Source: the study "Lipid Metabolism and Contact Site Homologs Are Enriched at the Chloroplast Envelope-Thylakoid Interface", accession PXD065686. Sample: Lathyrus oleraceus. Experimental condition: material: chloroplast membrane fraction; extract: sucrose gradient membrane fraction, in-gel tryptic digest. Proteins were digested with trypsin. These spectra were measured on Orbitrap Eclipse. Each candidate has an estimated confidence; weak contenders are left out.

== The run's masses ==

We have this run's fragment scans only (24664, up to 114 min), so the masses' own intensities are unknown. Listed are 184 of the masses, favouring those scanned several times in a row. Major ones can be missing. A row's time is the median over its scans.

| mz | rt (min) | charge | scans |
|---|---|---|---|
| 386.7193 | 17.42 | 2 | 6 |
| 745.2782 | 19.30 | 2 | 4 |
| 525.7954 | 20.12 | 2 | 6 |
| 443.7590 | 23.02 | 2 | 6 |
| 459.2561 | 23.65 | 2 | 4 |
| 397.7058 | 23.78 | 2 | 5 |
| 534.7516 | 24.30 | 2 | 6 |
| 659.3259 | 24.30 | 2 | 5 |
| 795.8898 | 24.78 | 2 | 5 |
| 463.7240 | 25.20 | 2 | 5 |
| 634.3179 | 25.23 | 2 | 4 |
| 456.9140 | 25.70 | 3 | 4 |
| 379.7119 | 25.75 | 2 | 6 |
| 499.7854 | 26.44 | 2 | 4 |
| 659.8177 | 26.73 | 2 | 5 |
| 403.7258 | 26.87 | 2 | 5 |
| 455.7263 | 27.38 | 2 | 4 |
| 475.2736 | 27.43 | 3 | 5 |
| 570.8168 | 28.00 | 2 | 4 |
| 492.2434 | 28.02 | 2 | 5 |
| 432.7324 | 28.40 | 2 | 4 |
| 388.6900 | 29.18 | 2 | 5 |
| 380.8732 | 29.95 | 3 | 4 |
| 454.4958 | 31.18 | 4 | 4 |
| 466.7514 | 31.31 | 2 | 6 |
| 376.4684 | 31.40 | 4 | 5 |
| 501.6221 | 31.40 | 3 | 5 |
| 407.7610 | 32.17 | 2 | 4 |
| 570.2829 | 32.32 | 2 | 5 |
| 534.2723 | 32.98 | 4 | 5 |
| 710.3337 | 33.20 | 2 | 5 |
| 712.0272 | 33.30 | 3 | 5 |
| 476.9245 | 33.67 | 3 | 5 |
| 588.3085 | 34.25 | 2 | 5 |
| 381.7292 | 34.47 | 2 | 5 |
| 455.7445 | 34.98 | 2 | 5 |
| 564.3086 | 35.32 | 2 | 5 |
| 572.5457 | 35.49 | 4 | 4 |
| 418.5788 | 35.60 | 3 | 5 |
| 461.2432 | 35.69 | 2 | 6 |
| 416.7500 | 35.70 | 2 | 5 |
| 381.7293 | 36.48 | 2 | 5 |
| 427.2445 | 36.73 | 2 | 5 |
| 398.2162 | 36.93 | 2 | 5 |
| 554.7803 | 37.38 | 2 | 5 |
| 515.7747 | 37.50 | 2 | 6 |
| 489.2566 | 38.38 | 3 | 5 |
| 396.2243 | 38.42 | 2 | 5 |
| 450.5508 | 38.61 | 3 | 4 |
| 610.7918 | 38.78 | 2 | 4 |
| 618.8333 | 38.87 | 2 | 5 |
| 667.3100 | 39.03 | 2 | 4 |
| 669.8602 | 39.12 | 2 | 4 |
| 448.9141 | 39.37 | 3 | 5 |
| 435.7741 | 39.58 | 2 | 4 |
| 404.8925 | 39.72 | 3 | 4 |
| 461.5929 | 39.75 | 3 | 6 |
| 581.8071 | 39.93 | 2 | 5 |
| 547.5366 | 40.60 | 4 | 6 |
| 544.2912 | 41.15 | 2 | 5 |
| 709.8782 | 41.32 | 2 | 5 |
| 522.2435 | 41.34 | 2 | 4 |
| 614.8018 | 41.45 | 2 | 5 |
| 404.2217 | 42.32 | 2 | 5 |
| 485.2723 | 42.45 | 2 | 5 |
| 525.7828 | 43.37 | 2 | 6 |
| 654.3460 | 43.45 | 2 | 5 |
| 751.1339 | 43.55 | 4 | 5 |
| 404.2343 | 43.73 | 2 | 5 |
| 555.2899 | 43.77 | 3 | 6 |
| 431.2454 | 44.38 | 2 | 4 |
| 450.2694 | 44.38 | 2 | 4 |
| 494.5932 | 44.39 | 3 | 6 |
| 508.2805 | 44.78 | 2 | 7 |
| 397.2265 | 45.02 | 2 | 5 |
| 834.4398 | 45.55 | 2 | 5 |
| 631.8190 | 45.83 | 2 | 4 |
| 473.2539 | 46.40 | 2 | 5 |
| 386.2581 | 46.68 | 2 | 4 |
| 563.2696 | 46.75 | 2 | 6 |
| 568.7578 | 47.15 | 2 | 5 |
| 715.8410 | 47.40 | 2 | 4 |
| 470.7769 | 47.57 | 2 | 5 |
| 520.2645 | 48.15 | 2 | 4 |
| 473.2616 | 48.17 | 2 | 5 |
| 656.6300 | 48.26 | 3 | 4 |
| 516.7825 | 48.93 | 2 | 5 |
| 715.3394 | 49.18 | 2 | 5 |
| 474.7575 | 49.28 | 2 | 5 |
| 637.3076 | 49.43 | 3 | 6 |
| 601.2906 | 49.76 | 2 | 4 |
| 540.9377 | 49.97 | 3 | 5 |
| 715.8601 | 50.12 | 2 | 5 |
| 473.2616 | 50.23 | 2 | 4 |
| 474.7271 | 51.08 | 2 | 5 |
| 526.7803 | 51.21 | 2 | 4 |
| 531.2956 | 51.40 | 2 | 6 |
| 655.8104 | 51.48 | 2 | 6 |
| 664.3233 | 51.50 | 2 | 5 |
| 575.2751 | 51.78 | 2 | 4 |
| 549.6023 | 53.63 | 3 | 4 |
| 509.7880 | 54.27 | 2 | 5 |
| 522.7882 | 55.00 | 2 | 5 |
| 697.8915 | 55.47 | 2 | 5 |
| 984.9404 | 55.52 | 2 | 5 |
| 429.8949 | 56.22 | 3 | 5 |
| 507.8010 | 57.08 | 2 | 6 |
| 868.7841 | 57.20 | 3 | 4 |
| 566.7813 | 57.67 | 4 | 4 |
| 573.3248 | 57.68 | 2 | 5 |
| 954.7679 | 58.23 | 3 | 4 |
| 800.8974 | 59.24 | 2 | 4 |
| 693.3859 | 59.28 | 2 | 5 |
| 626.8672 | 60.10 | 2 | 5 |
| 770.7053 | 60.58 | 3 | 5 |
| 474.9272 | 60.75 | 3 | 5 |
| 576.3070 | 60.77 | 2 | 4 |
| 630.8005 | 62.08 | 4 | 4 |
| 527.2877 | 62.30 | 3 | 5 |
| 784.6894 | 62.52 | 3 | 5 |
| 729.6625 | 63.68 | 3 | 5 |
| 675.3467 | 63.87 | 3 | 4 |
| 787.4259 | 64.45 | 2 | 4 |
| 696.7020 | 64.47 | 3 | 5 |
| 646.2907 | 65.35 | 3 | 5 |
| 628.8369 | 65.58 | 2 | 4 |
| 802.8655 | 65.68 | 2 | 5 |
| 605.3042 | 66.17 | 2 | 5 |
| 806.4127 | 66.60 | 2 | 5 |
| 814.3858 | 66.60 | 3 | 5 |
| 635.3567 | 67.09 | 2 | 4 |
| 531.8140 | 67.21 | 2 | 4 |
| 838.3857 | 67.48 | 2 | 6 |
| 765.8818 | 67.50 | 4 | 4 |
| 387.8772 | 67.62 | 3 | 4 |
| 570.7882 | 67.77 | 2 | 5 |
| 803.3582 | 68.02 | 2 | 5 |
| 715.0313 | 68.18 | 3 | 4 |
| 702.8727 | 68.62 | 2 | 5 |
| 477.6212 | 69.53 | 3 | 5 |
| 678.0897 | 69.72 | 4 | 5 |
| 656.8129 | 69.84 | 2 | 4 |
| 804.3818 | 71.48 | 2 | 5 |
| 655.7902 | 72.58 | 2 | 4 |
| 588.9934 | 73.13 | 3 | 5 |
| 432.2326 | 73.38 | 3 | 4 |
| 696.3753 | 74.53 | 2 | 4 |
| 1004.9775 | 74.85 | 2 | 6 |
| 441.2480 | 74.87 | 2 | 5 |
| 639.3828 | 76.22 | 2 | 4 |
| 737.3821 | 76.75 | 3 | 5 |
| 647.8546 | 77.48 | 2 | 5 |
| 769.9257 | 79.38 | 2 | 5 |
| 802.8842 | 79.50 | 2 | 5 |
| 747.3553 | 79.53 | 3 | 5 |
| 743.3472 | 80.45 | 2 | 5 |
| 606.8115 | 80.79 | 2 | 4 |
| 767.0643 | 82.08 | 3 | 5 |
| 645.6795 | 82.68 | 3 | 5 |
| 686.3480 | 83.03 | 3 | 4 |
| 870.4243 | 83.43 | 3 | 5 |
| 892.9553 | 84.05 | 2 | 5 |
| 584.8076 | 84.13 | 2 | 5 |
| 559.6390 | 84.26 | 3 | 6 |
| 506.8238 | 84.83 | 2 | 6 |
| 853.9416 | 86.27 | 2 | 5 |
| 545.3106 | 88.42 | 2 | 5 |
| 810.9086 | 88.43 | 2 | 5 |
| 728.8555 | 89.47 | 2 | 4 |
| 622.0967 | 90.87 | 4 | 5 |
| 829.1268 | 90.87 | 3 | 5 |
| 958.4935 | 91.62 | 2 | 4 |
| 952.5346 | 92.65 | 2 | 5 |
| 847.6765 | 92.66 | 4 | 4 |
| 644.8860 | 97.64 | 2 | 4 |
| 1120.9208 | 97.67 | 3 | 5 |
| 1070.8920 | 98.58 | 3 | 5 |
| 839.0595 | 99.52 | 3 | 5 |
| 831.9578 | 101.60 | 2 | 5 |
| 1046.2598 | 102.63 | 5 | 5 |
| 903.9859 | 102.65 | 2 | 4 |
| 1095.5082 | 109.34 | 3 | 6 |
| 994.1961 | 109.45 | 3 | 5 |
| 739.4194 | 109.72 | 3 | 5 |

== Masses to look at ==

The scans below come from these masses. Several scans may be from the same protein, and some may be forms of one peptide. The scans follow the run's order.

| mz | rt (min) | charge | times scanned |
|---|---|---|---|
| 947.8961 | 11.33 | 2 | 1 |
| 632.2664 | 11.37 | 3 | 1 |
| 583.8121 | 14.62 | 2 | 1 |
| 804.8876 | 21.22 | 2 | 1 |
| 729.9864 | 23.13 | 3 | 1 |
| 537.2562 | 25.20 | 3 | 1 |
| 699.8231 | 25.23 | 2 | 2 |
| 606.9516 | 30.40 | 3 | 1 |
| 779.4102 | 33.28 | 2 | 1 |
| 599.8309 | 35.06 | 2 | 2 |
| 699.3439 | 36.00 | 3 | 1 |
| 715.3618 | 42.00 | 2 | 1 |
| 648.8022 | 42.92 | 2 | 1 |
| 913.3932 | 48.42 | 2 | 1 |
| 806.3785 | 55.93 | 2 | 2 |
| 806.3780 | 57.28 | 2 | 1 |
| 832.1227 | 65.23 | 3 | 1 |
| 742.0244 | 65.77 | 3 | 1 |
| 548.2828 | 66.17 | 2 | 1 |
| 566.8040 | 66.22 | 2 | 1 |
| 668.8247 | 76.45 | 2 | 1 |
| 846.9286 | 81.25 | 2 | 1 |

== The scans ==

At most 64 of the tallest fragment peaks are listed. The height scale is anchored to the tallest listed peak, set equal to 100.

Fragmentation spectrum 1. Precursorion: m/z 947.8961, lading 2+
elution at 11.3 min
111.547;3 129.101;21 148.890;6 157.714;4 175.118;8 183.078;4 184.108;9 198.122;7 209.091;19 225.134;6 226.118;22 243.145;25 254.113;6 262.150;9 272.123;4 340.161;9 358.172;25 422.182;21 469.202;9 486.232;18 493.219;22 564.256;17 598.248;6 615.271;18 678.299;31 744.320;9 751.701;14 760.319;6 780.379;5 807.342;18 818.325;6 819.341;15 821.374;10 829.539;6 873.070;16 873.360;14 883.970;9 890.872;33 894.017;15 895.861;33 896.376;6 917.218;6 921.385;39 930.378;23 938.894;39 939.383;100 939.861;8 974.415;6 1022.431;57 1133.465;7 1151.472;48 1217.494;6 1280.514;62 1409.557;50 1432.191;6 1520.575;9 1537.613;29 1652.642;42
Best candidate: NKDQEEETNENAAC(cam)SR, 99%
From: Uncharacterized protein (KIW84_013911, A0A9D5BLN9)
What each peak is: y1 175.118 | b2-18 225.134 | b2-17 226.118 | b2 243.145 | y2 262.150 | b3-18 340.161 | b3 358.172 | y3 422.182 | b4-17 469.202 | b4 486.232 | y4 493.219 | y5 564.256 | b5-17 598.248 | b5 615.271 | y6 678.299 | b6 744.320 | y7 807.342 | b7 873.360 | y15^2 890.872 | y8 921.385 | parent-18^2 938.894 | parent-17^2 939.383 | b8 974.415 | y9 1022.431 | y10-18 1133.465 | y10 1151.472 | b10 1217.494 | y11 1280.514 | y12 1409.557 | y13 1537.613 | y14 1652.642

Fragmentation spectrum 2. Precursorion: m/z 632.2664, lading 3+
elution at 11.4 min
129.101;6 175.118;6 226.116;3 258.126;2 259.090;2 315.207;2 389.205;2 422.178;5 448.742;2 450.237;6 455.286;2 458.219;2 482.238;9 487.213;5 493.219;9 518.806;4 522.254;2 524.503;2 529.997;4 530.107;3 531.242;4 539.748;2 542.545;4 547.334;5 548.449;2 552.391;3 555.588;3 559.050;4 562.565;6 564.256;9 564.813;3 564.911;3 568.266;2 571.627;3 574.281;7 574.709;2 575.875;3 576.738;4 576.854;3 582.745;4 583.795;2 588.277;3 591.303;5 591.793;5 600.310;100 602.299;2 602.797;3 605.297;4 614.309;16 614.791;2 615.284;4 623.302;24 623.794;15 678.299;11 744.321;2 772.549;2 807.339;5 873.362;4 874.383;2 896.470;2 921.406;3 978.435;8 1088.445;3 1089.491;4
The same neutral mass as scan 1, at another charge and at about the same time. The peaks in common include that scan's b6, b7, y1, y3, y4, y5, y6 and y7.
Best candidate: NKDQEEETNENAAC(cam)SR, 99%
From: Uncharacterized protein (KIW84_013911, A0A9D5BLN9)
What each peak is: y1 175.118 | b2-17 226.116 | y3 422.178 | y4 493.219 | y5 564.256 | b5 615.284 | y6 678.299 | b6 744.321 | y7 807.339 | b7 873.362 | b9 1088.445

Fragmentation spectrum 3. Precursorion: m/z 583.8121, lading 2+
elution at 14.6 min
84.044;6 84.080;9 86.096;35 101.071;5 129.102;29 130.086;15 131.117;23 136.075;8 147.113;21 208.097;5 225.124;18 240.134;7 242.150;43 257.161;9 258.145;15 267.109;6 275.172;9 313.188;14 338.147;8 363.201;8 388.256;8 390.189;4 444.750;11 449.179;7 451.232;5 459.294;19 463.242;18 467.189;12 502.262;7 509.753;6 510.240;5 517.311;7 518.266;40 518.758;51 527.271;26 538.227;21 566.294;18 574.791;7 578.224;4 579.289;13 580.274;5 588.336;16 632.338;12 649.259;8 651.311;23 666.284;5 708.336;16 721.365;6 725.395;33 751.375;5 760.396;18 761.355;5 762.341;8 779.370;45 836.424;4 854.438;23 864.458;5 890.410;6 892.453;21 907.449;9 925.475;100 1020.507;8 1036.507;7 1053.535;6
Best candidate: IQAEHEALQK, 99%
From: Sister chromatid cohesion protein 1 (KIW84_050274, A0A9D4WI47)
What each peak is: imm(E-18) 84.044 | imm(K-17) 84.080 | imm(L/I) 86.096 | imm(Q) 101.071 | y1-18 129.102 | y1-17 130.086 | y1 147.113 | b2-17 225.124 | b2 242.150 | y2-18 257.161 | y2-17 258.145 | internal EH 267.109 | y2 275.172 | b3 313.188 | internal AEH 338.147 | y6^2 363.201 | y3 388.256 | b7^2 390.189 | internal HEAL 451.232 | y4 459.294 | y8^2 463.242 | internal AEHE 467.189 | y9-18^2 518.266 | y9-17^2 518.758 | y9^2 527.271 | b5 579.289 | y5 588.336 | b6 708.336 | y6 725.395 | a7 751.375 | b7-18 761.355 | b7-17 762.341 | b7 779.370 | y7-18 836.424 | y7 854.438 | a8 864.458 | b8 892.453 | y8 925.475 | b9 1020.507 | y9-17 1036.507 | y9 1053.535

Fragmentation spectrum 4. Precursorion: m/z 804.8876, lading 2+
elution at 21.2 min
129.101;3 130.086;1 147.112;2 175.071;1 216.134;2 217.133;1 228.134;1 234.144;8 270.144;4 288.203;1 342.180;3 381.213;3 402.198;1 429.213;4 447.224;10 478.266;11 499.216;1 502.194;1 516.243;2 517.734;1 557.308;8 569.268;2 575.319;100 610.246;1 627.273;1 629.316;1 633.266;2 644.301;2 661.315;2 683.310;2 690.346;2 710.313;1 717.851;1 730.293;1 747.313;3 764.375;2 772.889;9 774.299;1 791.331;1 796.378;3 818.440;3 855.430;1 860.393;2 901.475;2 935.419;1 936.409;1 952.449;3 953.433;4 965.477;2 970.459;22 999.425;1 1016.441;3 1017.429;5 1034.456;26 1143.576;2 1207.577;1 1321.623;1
Best candidate: SSLNNQM(ox)KDPPFSK, 99%
From: Sister chromatid cohesion protein 1 (KIW84_050274, A0A9D4WI47)
What each peak is: y1-18 129.101 | y1-17 130.086 | y1 147.112 | b2 175.071 | y2-18 216.134 | internal LN 228.134 | y2 234.144 | b3-18 270.144 | internal LNN 342.180 | y3 381.213 | b4 402.198 | internal SLNN 429.213 | y4 478.266 | b5-17 499.216 | b5 516.243 | b9^2 517.734 | y5-18 557.308 | y5 575.319 | b6-17 627.273 | y11-64^2 629.316 | b6 644.301 | y11^2 661.315 | y6 690.346 | y12^2 717.851 | parent-64^2 772.889 | b7 791.331 | parent-17^2 796.378 | y7 818.440 | b8-64 855.430 | y8-64 901.475 | y8 965.477 | b9-64 970.459 | b9-18 1016.441 | b9-17 1017.429 | b9 1034.456 | y10-64 1143.576 | y10 1207.577 | y11 1321.623

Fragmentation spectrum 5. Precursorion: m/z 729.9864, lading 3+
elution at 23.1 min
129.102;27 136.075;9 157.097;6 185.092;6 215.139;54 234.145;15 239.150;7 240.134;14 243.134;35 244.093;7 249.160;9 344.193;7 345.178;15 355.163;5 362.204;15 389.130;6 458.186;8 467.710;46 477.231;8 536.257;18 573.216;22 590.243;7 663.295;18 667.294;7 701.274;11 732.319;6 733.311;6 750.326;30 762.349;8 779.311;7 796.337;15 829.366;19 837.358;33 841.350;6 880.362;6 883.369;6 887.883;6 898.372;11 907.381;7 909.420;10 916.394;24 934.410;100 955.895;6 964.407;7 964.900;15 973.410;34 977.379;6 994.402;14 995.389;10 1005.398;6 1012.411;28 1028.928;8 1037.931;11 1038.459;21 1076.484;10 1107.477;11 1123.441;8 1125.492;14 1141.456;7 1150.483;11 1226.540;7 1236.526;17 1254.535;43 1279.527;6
Best candidate: LENGPNHFESEPSSGEDQKS, 99%
From: Sister chromatid cohesion protein 1 (KIW84_050274, A0A9D4WI47)
What each peak is: internal PS-28 157.097 | internal PS 185.092 | a2 215.139 | y2 234.145 | b2 243.134 | internal EN 244.093 | y3-18 344.193 | y3-17 345.178 | y3 362.204 | internal SGED 389.130 | internal PSSGE 458.186 | y9^2 467.710 | y4 477.231 | internal PSSGED 573.216 | y6 663.295 | b12-18^2 667.294 | y7-18 732.319 | y7 750.326 | b7 762.349 | y8 837.358 | y16^2 887.883 | y17-18^2 907.381 | b8 909.420 | y17^2 916.394 | y9 934.410 | y18-18^2 964.407 | y18-17^2 964.900 | y18^2 973.410 | y19-18^2 1028.928 | y19^2 1037.931 | b9 1038.459 | b10-18 1107.477 | b10 1125.492 | y11 1150.483 | a11 1226.540 | b11-18 1236.526 | b11 1254.535 | y12 1279.527

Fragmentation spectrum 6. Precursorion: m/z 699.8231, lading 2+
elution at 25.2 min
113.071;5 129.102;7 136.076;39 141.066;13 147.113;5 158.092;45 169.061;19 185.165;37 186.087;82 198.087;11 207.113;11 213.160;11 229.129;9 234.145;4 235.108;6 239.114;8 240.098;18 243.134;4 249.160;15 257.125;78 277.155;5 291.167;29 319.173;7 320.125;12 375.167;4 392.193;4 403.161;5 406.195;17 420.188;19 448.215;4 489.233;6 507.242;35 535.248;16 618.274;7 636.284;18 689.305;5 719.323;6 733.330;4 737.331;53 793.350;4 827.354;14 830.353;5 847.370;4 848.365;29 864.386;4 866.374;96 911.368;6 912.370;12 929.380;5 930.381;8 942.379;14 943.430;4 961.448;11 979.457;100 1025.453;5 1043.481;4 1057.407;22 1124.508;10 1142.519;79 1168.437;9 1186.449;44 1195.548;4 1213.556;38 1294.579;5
Best candidate: NAAYIETETDGSK, 99%
From: Uncharacterized protein (KIW84_013911, A0A9D5BLN9)
What each peak is: y1-18 129.102 | imm(Y) 136.076 | y1 147.113 | a2 158.092 | b2-17 169.061 | b2 186.087 | internal AY-28 207.113 | a3 229.129 | y2 234.145 | internal AY 235.108 | b3-18 239.114 | b3-17 240.098 | internal IE 243.134 | internal YI-28 249.160 | b3 257.125 | internal YI 277.155 | y3 291.167 | a4 392.193 | b4-17 403.161 | y4 406.195 | b4 420.188 | y5-18 489.233 | y5 507.242 | y6-18 618.274 | y6 636.284 | y7-18 719.323 | y7 737.331 | y8-18 848.365 | y8 866.374 | y9-18 961.448 | y9 979.457 | y10-18 1124.508 | y10 1142.519 | y11-18 1195.548 | y11 1213.556

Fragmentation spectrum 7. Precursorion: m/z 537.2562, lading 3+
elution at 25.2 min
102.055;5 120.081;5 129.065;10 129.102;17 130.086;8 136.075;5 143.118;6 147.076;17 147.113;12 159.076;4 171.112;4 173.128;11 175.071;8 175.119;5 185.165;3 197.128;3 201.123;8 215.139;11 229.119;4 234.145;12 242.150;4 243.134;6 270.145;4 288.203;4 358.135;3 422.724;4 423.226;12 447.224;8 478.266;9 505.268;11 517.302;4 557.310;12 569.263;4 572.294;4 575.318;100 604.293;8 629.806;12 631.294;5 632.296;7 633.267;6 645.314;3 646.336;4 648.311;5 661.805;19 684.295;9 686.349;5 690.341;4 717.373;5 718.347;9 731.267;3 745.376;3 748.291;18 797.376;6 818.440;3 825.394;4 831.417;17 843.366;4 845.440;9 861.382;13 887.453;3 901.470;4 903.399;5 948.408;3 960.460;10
Against scan 4, the neutral mass is about 0.99 Da heavier. Shared peaks include that scan's b2, y1, y2, y4, y5, y6 and y7. Moved by the same mass, divided by the ion's charge: scan 4's y11^2 to 661.805, y12^2 to 718.347.
Best candidate: SSLN(deam)NQM(ox)KDPPFSK, 90%; or SSLNN(deam)QM(ox)KDPPFSK, 5%
Localization is not certain.
From: Sister chromatid cohesion protein 1 (KIW84_050274, A0A9D4WI47)
What each peak is under the best match: imm(F) 120.081 | y1-18 129.102 | y1-17 130.086 | a2 147.076 | y1 147.113 | internal SL-28 173.128 | b2 175.071 | internal SL 201.123 | internal LN(deam) 229.119 | y2 234.145 | b3-18 270.145 | internal N(deam)NQ 358.135 | y4 478.266 | y5-18 557.310 | y10-64^2 572.294 | y5 575.318 | y10^2 604.293 | y11-64^2 629.806 | y11^2 661.805 | y12-64^2 686.349 | y6 690.341 | y12^2 718.347 | y7 818.440

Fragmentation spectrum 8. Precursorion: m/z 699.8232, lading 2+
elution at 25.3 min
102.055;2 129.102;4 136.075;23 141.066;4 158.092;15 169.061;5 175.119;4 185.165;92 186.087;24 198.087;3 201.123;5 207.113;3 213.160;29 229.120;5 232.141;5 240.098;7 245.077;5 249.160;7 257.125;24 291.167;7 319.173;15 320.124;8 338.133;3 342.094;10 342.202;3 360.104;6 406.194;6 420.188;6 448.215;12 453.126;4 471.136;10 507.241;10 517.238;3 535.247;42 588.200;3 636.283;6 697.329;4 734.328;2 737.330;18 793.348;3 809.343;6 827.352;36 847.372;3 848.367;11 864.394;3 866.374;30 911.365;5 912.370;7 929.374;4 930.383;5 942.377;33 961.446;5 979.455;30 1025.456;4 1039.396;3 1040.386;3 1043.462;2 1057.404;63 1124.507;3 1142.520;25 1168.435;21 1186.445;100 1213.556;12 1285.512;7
The same precursor as scan 6 and at about the same time. The peaks in common include that scan's y4, y5, y6, y7, y8, y9, y10 and y11.
Best candidate: NAAYIETETDGSK, 99%
From: Uncharacterized protein (KIW84_013911, A0A9D5BLN9)
What each peak is: imm(E) 102.055 | y1-18 129.102 | imm(Y) 136.075 | a2 158.092 | b2-17 169.061 | b2 186.087 | b3-17 240.098 | b3 257.125 | y3 291.167 | y4 406.194 | b4 420.188 | y5 507.241 | y6 636.283 | y7 737.330 | y8-18 848.367 | y8 866.374 | y9-18 961.446 | y9 979.455 | y10-18 1124.507 | y10 1142.520 | y11 1213.556

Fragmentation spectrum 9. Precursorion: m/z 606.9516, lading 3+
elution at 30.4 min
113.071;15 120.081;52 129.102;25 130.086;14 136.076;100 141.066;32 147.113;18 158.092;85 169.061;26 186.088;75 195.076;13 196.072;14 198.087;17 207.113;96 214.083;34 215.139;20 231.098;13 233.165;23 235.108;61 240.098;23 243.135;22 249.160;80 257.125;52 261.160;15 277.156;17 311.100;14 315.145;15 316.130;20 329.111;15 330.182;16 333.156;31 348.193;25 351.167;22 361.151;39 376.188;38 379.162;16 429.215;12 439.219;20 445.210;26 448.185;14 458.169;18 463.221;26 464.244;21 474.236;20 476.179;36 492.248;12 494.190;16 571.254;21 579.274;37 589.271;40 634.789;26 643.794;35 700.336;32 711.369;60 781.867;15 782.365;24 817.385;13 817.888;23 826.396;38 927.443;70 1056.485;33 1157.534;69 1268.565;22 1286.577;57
Relative to scan 8, this peptide measures about 420.20 Da heavier. The peaks in common include that scan's b2 and b3. Shifted by that mass: scan 8's y3 to 711.369 (y6 here), y4 to 826.396 (y7 here), y5 to 927.443 (y8 here), y6 to 1056.485 (y9 here), y7 to 1157.534 (y10 here).
Best candidate: NAAYIETETDGSKYEK, 99%
From: Uncharacterized protein (KIW84_013911, A0A9D5BLN9)
What each peak is: y1-18 129.102 | y1-17 130.086 | imm(Y) 136.076 | y1 147.113 | a2 158.092 | b2-17 169.061 | b2 186.088 | internal AY-28 207.113 | internal IE-28 215.139 | internal ET 231.098 | internal AY 235.108 | b3-17 240.098 | internal IE 243.135 | internal YI-28 249.160 | b3 257.125 | internal YI 277.156 | internal AYI 348.193 | y3 439.219 | y10^2 579.274 | y11-18^2 634.789 | y11^2 643.794 | y12^2 700.336 | y6 711.369 | y13^2 781.867 | y13^2 13C 782.365 | y14^2 817.385 | y14^2 13C 817.888 | y7 826.396 | y8 927.443 | y9 1056.485 | y10 1157.534 | y11-18 1268.565 | y11 1286.577

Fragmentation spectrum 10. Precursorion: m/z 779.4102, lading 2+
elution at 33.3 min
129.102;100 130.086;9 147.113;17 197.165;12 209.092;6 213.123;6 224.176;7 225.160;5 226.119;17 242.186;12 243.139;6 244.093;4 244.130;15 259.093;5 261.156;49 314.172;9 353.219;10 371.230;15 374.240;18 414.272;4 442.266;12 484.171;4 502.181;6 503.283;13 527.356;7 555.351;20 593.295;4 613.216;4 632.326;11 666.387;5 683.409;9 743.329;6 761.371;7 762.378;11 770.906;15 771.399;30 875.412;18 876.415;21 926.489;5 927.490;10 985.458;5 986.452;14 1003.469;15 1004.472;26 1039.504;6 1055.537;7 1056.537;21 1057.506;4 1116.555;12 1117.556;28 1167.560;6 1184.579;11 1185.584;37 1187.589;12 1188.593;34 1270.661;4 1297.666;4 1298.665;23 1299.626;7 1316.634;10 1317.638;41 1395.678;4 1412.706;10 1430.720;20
Best candidate: KLEALQNEEELNK, 99%
From: Sister chromatid cohesion protein 1 (KIW84_050274, A0A9D4WI47)
What each peak is: y1-18 129.102 | y1-17 130.086 | y1 147.113 | b2-18 224.176 | b2-17 225.160 | b2 242.186 | internal NE 244.093 | y2-17 244.130 | internal EE 259.093 | y2 261.156 | internal LEA 314.172 | b3-18 353.219 | b3 371.230 | y3 374.240 | a4 414.272 | b4 442.266 | internal NEEE 502.181 | y4 503.283 | a5 527.356 | b5 555.351 | y5 632.326 | b6-17 666.387 | b6 683.409 | y6 761.371 | y7 875.412 | b8 926.489 | y8-18 985.458 | y8-17 986.452 | y8 1003.469 | b9 1055.537 | y9 1116.555 | b10-17 1167.560 | b10 1184.579 | y10 1187.589 | b11 1297.666 | y11 1316.634

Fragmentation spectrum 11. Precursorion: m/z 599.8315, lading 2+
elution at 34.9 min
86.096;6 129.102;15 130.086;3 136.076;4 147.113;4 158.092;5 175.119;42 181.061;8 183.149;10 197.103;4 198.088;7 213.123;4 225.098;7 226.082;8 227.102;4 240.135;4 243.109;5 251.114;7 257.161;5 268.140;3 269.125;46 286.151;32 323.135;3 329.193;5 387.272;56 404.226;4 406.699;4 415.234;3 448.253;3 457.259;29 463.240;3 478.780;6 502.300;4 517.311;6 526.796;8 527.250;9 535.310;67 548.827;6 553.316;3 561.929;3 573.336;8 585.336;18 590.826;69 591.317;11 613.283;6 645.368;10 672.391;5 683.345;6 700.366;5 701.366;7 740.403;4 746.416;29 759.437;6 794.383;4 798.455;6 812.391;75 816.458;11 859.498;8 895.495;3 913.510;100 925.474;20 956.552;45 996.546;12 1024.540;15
Best candidate: ERPGSVADLVR, 99%
From: Sister chromatid cohesion protein 1 (KIW84_050274, A0A9D4WI47)
What each peak is: imm(L/I) 86.096 | y1-17 158.092 | y1 175.119 | y2-17 257.161 | b2-18 268.140 | b2-17 269.125 | b2 286.151 | y3 387.272 | b8^2 406.699 | y9-18^2 448.253 | y9^2 457.259 | b9^2 463.240 | y4 502.300 | y10-17^2 526.796 | internal PGSVAD 527.250 | y10^2 535.310 | y5 573.336 | parent-18^2 590.826 | parent-17^2 591.317 | y7 759.437 | b8-18 794.383 | y8-18 798.455 | b8 812.391 | y8 816.458 | y9-18 895.495 | y9 913.510 | b9 925.474 | a10 996.546 | b10 1024.540

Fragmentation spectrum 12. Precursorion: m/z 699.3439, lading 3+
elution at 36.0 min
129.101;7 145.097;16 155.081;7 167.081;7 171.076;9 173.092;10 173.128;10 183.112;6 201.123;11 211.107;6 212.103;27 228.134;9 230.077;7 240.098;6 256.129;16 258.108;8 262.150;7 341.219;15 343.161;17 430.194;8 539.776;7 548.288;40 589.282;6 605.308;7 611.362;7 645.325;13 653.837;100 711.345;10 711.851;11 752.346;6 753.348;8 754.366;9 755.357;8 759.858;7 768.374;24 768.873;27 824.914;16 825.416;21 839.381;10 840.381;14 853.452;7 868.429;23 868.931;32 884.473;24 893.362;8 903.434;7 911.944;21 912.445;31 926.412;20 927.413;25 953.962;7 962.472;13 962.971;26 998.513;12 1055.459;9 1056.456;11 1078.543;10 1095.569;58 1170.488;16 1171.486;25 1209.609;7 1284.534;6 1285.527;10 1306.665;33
Best candidate: ATTSSLNDPNPNWSNRPPK, 99%
From: MORF/ORRM1/DAG-like MORF domain-containing protein (KIW84_056708, A0A9D4X185)
What each peak is: y1-18 129.101 | a2 145.097 | b2-18 155.081 | b2 173.092 | internal SL-28 173.128 | internal SL-18 183.112 | internal SL 201.123 | internal PN 212.103 | internal LN 228.134 | internal ND 230.077 | b3-18 256.129 | y3 341.219 | b4-18 343.161 | b5-18 430.194 | y9-17^2 539.776 | y9^2 548.288 | y10^2 605.308 | y5 611.362 | y11-17^2 645.325 | y11^2 653.837 | y12^2 711.345 | y12^2 13C 711.851 | internal PNWSNR 755.357 | y13-17^2 759.858 | y13^2 768.374 | y13^2 13C 768.873 | y14^2 824.914 | y14^2 13C 825.416 | y15^2 868.429 | y15^2 13C 868.931 | y7 884.473 | y16-17^2 903.434 | y16^2 911.944 | y16^2 13C 912.445 | y17-17^2 953.962 | y17^2 962.472 | y17^2 13C 962.971 | y8 998.513 | y9-17 1078.543 | y9 1095.569 | y10 1209.609 | y11 1306.665

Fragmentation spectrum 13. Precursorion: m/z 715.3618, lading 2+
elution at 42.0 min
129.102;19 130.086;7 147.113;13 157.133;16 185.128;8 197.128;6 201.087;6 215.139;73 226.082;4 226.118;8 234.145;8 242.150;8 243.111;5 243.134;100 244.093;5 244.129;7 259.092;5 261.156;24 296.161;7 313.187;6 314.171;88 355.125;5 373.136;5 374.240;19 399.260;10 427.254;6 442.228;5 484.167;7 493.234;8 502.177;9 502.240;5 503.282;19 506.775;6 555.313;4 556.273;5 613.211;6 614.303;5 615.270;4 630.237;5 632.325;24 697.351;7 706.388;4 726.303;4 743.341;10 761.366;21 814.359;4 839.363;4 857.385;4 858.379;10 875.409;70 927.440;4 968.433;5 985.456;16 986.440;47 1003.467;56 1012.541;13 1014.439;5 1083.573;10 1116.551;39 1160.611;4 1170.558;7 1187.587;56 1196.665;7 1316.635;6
Against scan 10, the neutral mass is about 128.10 Da lighter. Shared peaks include that scan's y4, y5, y6, y7, y8, y9, y10 and y11. Moved by the same mass: that scan's b3 to 243.134 (b2 here), b4 to 314.171 (b3 here), b5 to 427.254 (b4 here), b6 to 555.313 (b5 here), b9 to 927.440 (b8 here).
Best candidate: LEALQNEEELNK, 99%
From: Sister chromatid cohesion protein 1 (KIW84_050274, A0A9D4WI47)
What each peak is: y1-18 129.102 | y1-17 130.086 | y1 147.113 | internal AL-28 157.133 | internal AL 185.128 | internal EA 201.087 | a2 215.139 | internal NE-18 226.082 | internal LQ 242.150 | internal QN 243.111 | b2 243.134 | internal NE 244.093 | y2-17 244.129 | internal EE 259.092 | y2 261.156 | b3-18 296.161 | internal ALQ 313.187 | b3 314.171 | internal NEE-18 355.125 | internal NEE 373.136 | y3 374.240 | a4 399.260 | b4 427.254 | internal EALQ 442.228 | y8-18^2 493.234 | internal NEEE 502.177 | y8^2 502.240 | y4 503.282 | b5 555.313 | y5 632.325 | y6 761.366 | y7-17 858.379 | y7 875.409 | b8 927.440 | y8-18 985.456 | y8-17 986.440 | y8 1003.467 | y9 1116.551 | y10-17 1170.558 | y10 1187.587 | y11 1316.635

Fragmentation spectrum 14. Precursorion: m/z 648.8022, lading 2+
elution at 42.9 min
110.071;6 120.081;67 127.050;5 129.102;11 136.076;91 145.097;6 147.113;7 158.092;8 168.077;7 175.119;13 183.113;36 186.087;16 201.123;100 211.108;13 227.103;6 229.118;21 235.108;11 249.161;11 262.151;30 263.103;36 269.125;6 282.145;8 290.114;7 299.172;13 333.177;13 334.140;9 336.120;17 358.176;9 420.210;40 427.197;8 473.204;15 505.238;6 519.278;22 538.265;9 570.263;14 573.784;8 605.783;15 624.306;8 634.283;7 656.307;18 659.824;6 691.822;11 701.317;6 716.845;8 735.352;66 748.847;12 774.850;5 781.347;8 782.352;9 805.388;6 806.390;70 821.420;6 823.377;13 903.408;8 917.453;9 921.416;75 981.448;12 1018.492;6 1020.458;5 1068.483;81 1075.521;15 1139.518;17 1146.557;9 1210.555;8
Best candidate: EVFDASEVSGEK, 99%
From: Leucine aminopeptidase 1 (KIW84_010593, A0A9D4YLM9)
What each peak is: imm(F) 120.081 | y1-18 129.102 | y1 147.113 | a2 201.123 | b2-18 211.108 | b2 229.118 | internal FD-28 235.108 | internal FD 263.103 | y3 333.177 | internal FDA 334.140 | b3-18 358.176 | y4 420.210 | b4-18 473.204 | y5 519.278 | y7 735.352 | y8 806.390 | y9-18 903.408 | y9 921.416 | y10 1068.483
Likely interfering peptide: QGLPEQNGVTHFEAGDSR/3 at m/z 647.97, with y1 175.119 | b2 186.087 | y2 262.151 | b3 299.172 | y5 505.238 | y6 634.283 | y7 781.347

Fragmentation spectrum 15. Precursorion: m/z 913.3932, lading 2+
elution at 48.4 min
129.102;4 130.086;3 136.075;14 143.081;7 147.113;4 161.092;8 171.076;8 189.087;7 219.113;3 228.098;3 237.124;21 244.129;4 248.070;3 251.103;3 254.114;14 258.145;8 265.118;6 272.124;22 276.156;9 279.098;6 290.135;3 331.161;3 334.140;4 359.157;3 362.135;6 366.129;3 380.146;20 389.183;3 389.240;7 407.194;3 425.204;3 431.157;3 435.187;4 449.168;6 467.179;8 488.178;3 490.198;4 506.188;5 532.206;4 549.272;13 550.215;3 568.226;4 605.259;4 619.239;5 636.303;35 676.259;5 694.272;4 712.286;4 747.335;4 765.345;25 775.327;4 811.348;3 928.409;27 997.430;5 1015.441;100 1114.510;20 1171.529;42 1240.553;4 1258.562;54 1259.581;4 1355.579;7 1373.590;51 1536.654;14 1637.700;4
Best candidate: TSTYDSGVSYESC(cam)IEK, 99%
From: Uncharacterized protein (KIW84_013911, A0A9D5BLN9)
What each peak is: y1-18 129.102 | y1-17 130.086 | imm(Y) 136.075 | y1 147.113 | a2 161.092 | b2-18 171.076 | b2 189.087 | internal TY-28 237.124 | internal SGV 244.129 | internal SC(cam) 248.070 | internal SY 251.103 | y2-18 258.145 | internal TY 265.118 | b3-18 272.124 | y2 276.156 | internal YD 279.098 | b3 290.135 | internal SGVS 331.161 | internal DSGV 359.157 | internal TYD-18 362.135 | internal YDS 366.129 | internal TYD 380.146 | y3 389.240 | internal GVSY 407.194 | b4-18 435.187 | internal STYD 467.179 | internal ESC(cam)I 490.198 | y4 549.272 | b5-18 550.215 | b5 568.226 | y5 636.303 | b7-18 694.272 | b7 712.286 | y6-18 747.335 | y6 765.345 | b8 811.348 | y7 928.409 | y8-18 997.430 | y8 1015.441 | y9 1114.510 | y10 1171.529 | y11-18 1240.553 | y11 1258.562 | y12-18 1355.579 | y12 1373.590 | y13 1536.654 | y14 1637.700

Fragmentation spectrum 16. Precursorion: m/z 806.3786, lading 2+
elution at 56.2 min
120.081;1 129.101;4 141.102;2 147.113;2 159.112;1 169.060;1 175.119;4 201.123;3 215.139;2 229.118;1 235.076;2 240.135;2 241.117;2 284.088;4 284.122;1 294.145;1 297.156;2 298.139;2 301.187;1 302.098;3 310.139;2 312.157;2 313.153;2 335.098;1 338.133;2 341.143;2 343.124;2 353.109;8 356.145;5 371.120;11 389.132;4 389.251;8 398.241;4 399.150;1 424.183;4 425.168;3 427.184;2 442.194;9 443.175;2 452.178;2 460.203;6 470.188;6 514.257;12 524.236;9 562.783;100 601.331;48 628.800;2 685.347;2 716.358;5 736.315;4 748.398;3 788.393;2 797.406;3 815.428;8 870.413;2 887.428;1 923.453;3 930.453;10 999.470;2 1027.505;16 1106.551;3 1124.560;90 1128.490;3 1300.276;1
Best candidate: EGDSVPPDVDPDTIR, 99%
From: Sister chromatid cohesion protein 1 (KIW84_050274, A0A9D4WI47)
What each peak is: b2-18 169.060 | y1 175.119 | internal TI 215.139 | b3-18 284.088 | b3 302.098 | internal PPD 310.139 | internal PDV 312.157 | b4-18 371.120 | b4 389.132 | y3 389.251 | internal PDVD 427.184 | b5-18 470.188 | y9^2 514.257 | internal PPDVD 524.236 | y10^2 562.783 | y5 601.331 | y6 716.358 | y7 815.428 | y8 930.453 | y9 1027.505 | y10-18 1106.551 | y10 1124.560

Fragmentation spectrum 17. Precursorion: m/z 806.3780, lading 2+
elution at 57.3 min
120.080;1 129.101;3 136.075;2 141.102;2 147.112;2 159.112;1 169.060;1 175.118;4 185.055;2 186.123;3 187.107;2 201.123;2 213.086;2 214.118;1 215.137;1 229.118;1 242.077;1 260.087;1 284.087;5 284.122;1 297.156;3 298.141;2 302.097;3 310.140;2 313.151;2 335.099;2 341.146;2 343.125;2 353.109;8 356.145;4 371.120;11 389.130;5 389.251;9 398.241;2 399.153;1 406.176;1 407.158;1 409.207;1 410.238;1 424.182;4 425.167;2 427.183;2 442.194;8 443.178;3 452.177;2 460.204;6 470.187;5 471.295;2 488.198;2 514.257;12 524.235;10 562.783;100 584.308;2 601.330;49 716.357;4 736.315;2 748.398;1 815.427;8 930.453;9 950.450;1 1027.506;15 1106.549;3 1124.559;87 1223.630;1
Same precursor as scan 16. The peaks in common include scan 16's y5, y6, y7, y8, y9, y9^2, y10 and y10^2.
Best candidate: EGDSVPPDVDPDTIR, 99%
From: Sister chromatid cohesion protein 1 (KIW84_050274, A0A9D4WI47)
What each peak is: internal SV-28 159.112 | b2-18 169.060 | y1 175.118 | internal SV 187.107 | internal PD 213.086 | internal TI 215.137 | internal GDS-18 242.077 | internal GDS 260.087 | b3-18 284.087 | b3 302.097 | internal PPD 310.140 | b4-18 371.120 | b4 389.130 | y3 389.251 | internal VPPD 409.207 | internal PDVD 427.183 | a5 460.204 | b5-18 470.187 | b5 488.198 | y9^2 514.257 | internal PPDVD 524.235 | y10^2 562.783 | y5-17 584.308 | y5 601.330 | y6 716.357 | y7 815.427 | y8 930.453 | y9 1027.506 | y10-18 1106.549 | y10 1124.559 | y11 1223.630

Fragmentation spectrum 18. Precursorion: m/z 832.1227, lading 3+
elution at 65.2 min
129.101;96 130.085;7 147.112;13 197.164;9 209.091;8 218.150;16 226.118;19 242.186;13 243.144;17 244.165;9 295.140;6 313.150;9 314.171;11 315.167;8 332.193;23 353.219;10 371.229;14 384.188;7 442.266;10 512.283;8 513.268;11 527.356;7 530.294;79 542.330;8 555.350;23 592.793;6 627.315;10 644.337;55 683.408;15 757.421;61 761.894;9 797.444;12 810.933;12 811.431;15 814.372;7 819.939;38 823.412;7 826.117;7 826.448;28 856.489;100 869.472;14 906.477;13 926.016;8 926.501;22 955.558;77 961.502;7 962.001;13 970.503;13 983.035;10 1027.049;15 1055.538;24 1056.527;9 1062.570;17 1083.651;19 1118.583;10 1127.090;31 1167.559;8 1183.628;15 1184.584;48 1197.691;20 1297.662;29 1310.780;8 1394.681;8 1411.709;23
Relative to scan 10, this peptide measures about 936.54 Da heavier. Shared peaks include scan 10's b4, b5, b6, b8, b9, b10, b11 and y1. Moved by the same mass: that scan's y2 to 1197.691 (y11 here), y3 to 1310.780 (y12 here).
Best candidate: KLEALQNEEELNKVVINPTNAK, 99%
From: Sister chromatid cohesion protein 1 (KIW84_050274, A0A9D4WI47)
What each peak is: y1-18 129.101 | y1-17 130.085 | y1 147.112 | y2 218.150 | b2 242.186 | internal NK 243.144 | internal NPT-18 295.140 | internal NPT 313.150 | internal LEA 314.171 | y3-17 315.167 | y3 332.193 | b3-18 353.219 | b3 371.229 | internal PTNA 384.188 | b4 442.266 | y5-18 512.283 | y5-17 513.268 | a5 527.356 | y5 530.294 | y10^2 542.330 | b5 555.350 | b10^2 592.793 | y6-17 627.315 | y6 644.337 | b6 683.408 | y7 757.421 | b13-17^2 761.894 | b14-18^2 810.933 | b14-17^2 811.431 | b14^2 819.939 | parent-18^3 826.117 | parent-17^3 826.448 | y8 856.489 | b15^2 869.472 | y16^2 906.477 | b16^2 926.016 | b8 926.501 | y9 955.558 | y17-18^2 961.502 | y17-17^2 962.001 | y17^2 970.503 | b17^2 983.035 | y18^2 1027.049 | b9 1055.538 | y19^2 1062.570 | y10 1083.651 | y20-17^2 1118.583 | y20^2 1127.090 | b10-17 1167.559 | y21^2 1183.628 | b10 1184.584 | y11 1197.691 | b11 1297.662 | y12 1310.780 | b12-17 1394.681 | b12 1411.709

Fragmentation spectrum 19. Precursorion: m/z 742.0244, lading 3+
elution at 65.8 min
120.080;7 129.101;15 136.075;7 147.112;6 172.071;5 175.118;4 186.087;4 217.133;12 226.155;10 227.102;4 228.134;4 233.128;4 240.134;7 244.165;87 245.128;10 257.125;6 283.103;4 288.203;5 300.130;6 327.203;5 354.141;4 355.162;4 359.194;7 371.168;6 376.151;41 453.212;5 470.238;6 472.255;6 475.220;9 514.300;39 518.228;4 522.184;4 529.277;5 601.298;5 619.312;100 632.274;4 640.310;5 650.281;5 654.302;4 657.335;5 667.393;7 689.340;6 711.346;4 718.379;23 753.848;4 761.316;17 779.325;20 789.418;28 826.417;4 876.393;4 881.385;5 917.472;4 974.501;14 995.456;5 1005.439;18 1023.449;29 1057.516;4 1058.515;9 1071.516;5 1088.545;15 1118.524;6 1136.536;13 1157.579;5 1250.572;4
Best candidate: EKDYGGEPFINGQAVPYDPK, 99%
From: MORF/ORRM1/DAG-like MORF domain-containing protein (KIW84_056708, A0A9D4X185)
What each peak is: imm(F) 120.080 | y1-18 129.101 | imm(Y) 136.075 | y1 147.112 | internal NG 172.071 | internal GQ 186.087 | internal PF-28 217.133 | y2-18 226.155 | internal EP 227.102 | internal IN 228.134 | b2-18 240.134 | y2 244.165 | internal PF 245.128 | internal GQA 257.125 | internal NGQ 300.130 | b3-18 355.162 | y3 359.194 | internal NGQA 371.168 | internal PYD 376.151 | internal PFIN 472.255 | internal VPYD 475.220 | b4-18 518.228 | internal PFING 529.277 | y5-18 601.298 | y5 619.312 | b6-18 632.274 | b6 650.281 | b12^2 654.302 | internal PFINGQ 657.335 | y6 718.379 | b14^2 753.848 | b7-18 761.316 | b7 779.325 | y7 789.418 | y8 917.472 | y9 974.501 | a9 995.456 | b9-18 1005.439 | b9 1023.449 | y10-17 1071.516 | y10 1088.545 | b10-18 1118.524 | b10 1136.536 | b11 1250.572

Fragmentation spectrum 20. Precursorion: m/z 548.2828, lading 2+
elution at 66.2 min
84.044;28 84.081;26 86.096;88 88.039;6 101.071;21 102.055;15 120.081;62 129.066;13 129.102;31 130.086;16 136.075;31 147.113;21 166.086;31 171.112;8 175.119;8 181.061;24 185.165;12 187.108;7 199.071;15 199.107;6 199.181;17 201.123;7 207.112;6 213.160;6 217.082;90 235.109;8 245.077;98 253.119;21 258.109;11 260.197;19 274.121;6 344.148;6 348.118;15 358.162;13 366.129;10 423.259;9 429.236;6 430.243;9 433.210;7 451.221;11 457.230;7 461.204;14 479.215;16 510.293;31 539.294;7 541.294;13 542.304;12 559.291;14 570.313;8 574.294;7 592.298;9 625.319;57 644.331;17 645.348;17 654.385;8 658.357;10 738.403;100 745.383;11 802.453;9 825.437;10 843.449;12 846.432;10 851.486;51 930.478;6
Best candidate: DEIIDSYIK, 99%
From: MORF/ORRM1/DAG-like MORF domain-containing protein (KIW84_056708, A0A9D4X185)
What each peak is: imm(E-18) 84.044 | imm(K-17) 84.081 | imm(L/I) 86.096 | a1 88.039 | imm(E) 102.055 | y1-18 129.102 | y1-17 130.086 | imm(Y) 136.075 | y1 147.113 | a2 217.082 | b2 245.077 | y2 260.197 | internal DSY-18 348.118 | b3 358.162 | internal DSY 366.129 | y3 423.259 | internal IIDS 429.236 | internal IDSY 479.215 | y4 510.293 | y5 625.319 | y6 738.403 | y7 851.486

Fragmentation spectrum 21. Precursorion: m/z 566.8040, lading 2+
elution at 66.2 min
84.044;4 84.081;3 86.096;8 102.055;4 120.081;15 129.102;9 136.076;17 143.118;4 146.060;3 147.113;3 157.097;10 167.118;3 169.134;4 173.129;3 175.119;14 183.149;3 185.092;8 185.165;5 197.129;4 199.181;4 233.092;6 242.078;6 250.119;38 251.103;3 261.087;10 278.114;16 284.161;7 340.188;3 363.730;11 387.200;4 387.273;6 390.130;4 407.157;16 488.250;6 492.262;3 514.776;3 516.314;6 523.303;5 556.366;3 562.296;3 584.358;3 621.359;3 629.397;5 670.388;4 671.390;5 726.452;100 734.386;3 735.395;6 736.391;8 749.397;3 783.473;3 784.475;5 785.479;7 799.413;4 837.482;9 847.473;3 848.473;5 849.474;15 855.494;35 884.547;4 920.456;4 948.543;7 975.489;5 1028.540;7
Best candidate: NYEPLELVR, 99%
From: Homoserine kinase (KIW84_020019, A0A9D4Y642)
What each peak is: imm(E-18) 84.044 | imm(L/I) 86.096 | imm(E) 102.055 | imm(Y) 136.076 | y1 175.119 | a2 250.119 | b2-17 261.087 | b2 278.114 | internal EPL 340.188 | y6^2 363.730 | y3 387.273 | b3-17 390.130 | b3 407.157 | y4 516.314 | y5 629.397 | y6 726.452 | y7-18 837.482 | y7 855.494

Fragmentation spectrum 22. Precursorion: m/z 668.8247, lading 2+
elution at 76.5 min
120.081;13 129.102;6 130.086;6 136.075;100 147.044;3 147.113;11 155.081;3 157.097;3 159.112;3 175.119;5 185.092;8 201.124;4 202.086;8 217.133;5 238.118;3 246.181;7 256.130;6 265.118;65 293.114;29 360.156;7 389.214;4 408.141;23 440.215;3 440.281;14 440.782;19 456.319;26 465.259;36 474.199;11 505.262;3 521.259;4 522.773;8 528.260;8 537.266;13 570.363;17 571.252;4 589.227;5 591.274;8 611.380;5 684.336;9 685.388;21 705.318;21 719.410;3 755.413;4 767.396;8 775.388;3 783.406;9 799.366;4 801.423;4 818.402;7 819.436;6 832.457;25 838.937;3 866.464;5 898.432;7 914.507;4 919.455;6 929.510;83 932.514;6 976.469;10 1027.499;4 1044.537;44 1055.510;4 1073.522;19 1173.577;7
Best candidate: YEDPFDNPLVK, 99%
From: Sister chromatid cohesion protein 1 (KIW84_050274, A0A9D4WI47)
What each peak is: imm(F) 120.081 | y1-18 129.102 | y1-17 130.086 | imm(Y) 136.075 | y1 147.113 | y2 246.181 | a2 265.118 | b2 293.114 | internal DPF 360.156 | b3 408.141 | internal DNPL 440.215 | y4 456.319 | y8^2 465.259 | internal PFDN 474.199 | y9^2 522.773 | y5 570.363 | internal PFDNP 571.252 | internal PFDNPL 684.336 | y6 685.388 | y7 832.457 | y8 929.510 | y9 1044.537 | y10 1173.577

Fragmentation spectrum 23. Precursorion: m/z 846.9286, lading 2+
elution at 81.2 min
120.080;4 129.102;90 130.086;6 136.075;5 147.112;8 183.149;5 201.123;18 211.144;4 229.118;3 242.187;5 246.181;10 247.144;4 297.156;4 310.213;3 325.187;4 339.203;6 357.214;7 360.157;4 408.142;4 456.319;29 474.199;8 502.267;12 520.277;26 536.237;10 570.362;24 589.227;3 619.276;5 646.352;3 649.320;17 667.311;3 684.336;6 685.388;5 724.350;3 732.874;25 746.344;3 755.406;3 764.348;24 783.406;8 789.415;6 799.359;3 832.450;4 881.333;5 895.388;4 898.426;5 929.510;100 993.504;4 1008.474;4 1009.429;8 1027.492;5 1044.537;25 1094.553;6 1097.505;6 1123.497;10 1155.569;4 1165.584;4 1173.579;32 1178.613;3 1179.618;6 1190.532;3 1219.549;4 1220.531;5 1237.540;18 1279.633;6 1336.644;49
Compared with scan 22, the neutral mass is about 356.21 Da heavier. The peaks in common include that scan's y2, y4, y5, y6, y7, y8, y9 and y10. Shifted by that mass: that scan's b2 to 649.320 (b5 here), b3 to 764.348 (b6 here).
Best candidate: DLKYEDPFDNPLVK, 99%
From: Sister chromatid cohesion protein 1 (KIW84_050274, A0A9D4WI47)
What each peak is: imm(F) 120.080 | y1-18 129.102 | y1-17 130.086 | imm(Y) 136.075 | y1 147.112 | internal PL-28 183.149 | a2 201.123 | internal PL 211.144 | b2 229.118 | internal LK 242.187 | y2 246.181 | internal PLV 310.213 | internal NPL 325.187 | b3-18 339.203 | b3 357.214 | internal DPF 360.157 | internal YED 408.142 | y4 456.319 | internal PFDN 474.199 | b4-18 502.267 | b4 520.277 | internal KYED 536.237 | y5 570.362 | b10^2 619.276 | b5 649.320 | internal PFDNPL 684.336 | y6 685.388 | y12^2 732.874 | b6 764.348 | y13^2 789.415 | y7 832.450 | y8 929.510 | b8 1008.474 | y9 1044.537 | b9 1123.497 | y10-18 1155.569 | y10 1173.579 | b10 1237.540 | y11 1336.644

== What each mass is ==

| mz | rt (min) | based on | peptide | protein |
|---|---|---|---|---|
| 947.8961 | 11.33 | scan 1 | NKDQEEETNENAAC(cam)SR | Uncharacterized protein (A0A9D5BLN9) |
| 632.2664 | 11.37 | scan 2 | NKDQEEETNENAAC(cam)SR | Uncharacterized protein (A0A9D5BLN9) |
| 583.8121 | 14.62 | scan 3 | IQAEHEALQK | Sister chromatid cohesion protein 1 (A0A9D4WI47) |
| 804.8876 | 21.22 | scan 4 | SSLNNQM(ox)KDPPFSK | Sister chromatid cohesion protein 1 (A0A9D4WI47) |
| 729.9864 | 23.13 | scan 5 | LENGPNHFESEPSSGEDQKS | Sister chromatid cohesion protein 1 (A0A9D4WI47) |
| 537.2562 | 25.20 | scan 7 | SSLN(deam)NQM(ox)KDPPFSK (site uncertain) | Sister chromatid cohesion protein 1 (A0A9D4WI47) |
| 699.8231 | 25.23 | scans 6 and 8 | NAAYIETETDGSK | Uncharacterized protein (A0A9D5BLN9) |
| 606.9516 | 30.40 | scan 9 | NAAYIETETDGSKYEK | Uncharacterized protein (A0A9D5BLN9) |
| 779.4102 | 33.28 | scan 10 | KLEALQNEEELNK | Sister chromatid cohesion protein 1 (A0A9D4WI47) |
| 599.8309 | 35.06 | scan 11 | ERPGSVADLVR | Sister chromatid cohesion protein 1 (A0A9D4WI47) |
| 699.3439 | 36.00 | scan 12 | ATTSSLNDPNPNWSNRPPK | MORF/ORRM1/DAG-like MORF domain-containing protein (A0A9D4X185) |
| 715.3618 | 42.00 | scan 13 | LEALQNEEELNK | Sister chromatid cohesion protein 1 (A0A9D4WI47) |
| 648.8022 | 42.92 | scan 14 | EVFDASEVSGEK | Leucine aminopeptidase 1 (A0A9D4YLM9) |
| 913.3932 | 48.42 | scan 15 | TSTYDSGVSYESC(cam)IEK | Uncharacterized protein (A0A9D5BLN9) |
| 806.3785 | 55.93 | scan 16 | EGDSVPPDVDPDTIR | Sister chromatid cohesion protein 1 (A0A9D4WI47) |
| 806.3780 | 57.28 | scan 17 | EGDSVPPDVDPDTIR | Sister chromatid cohesion protein 1 (A0A9D4WI47) |
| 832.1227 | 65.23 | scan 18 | KLEALQNEEELNKVVINPTNAK | Sister chromatid cohesion protein 1 (A0A9D4WI47) |
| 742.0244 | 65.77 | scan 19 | EKDYGGEPFINGQAVPYDPK | MORF/ORRM1/DAG-like MORF domain-containing protein (A0A9D4X185) |
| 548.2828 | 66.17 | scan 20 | DEIIDSYIK | MORF/ORRM1/DAG-like MORF domain-containing protein (A0A9D4X185) |
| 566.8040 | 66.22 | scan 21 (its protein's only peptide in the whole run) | NYEPLELVR | Homoserine kinase (A0A9D4Y642) (rests on one peptide) |
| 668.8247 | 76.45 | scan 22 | YEDPFDNPLVK | Sister chromatid cohesion protein 1 (A0A9D4WI47) |
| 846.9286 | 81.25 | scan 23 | DLKYEDPFDNPLVK | Sister chromatid cohesion protein 1 (A0A9D4WI47) |

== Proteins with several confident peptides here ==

- Scans 1, 2, 6, 8, 9 and 15: 4 peptides of Uncharacterized protein (KIW84_013911, A0A9D5BLN9). These scans cover residues 407-422, 436-451 and 477-492 of its 575 residues.
- Scans 3, 4, 5, 7, 10, 11, 13, 16, 17, 18, 22 and 23: 10 peptides of Sister chromatid cohesion protein 1 (KIW84_050274, A0A9D4WI47). These scans cover residues 108-118, 132-145, 194-208, 242-273 and 292-325 of its 325 residues.
- Scans 12, 19 and 20: 3 peptides of MORF/ORRM1/DAG-like MORF domain-containing protein (KIW84_056708, A0A9D4X185). These scans cover residues 71-89, 116-124 and 183-202 of its 407 residues.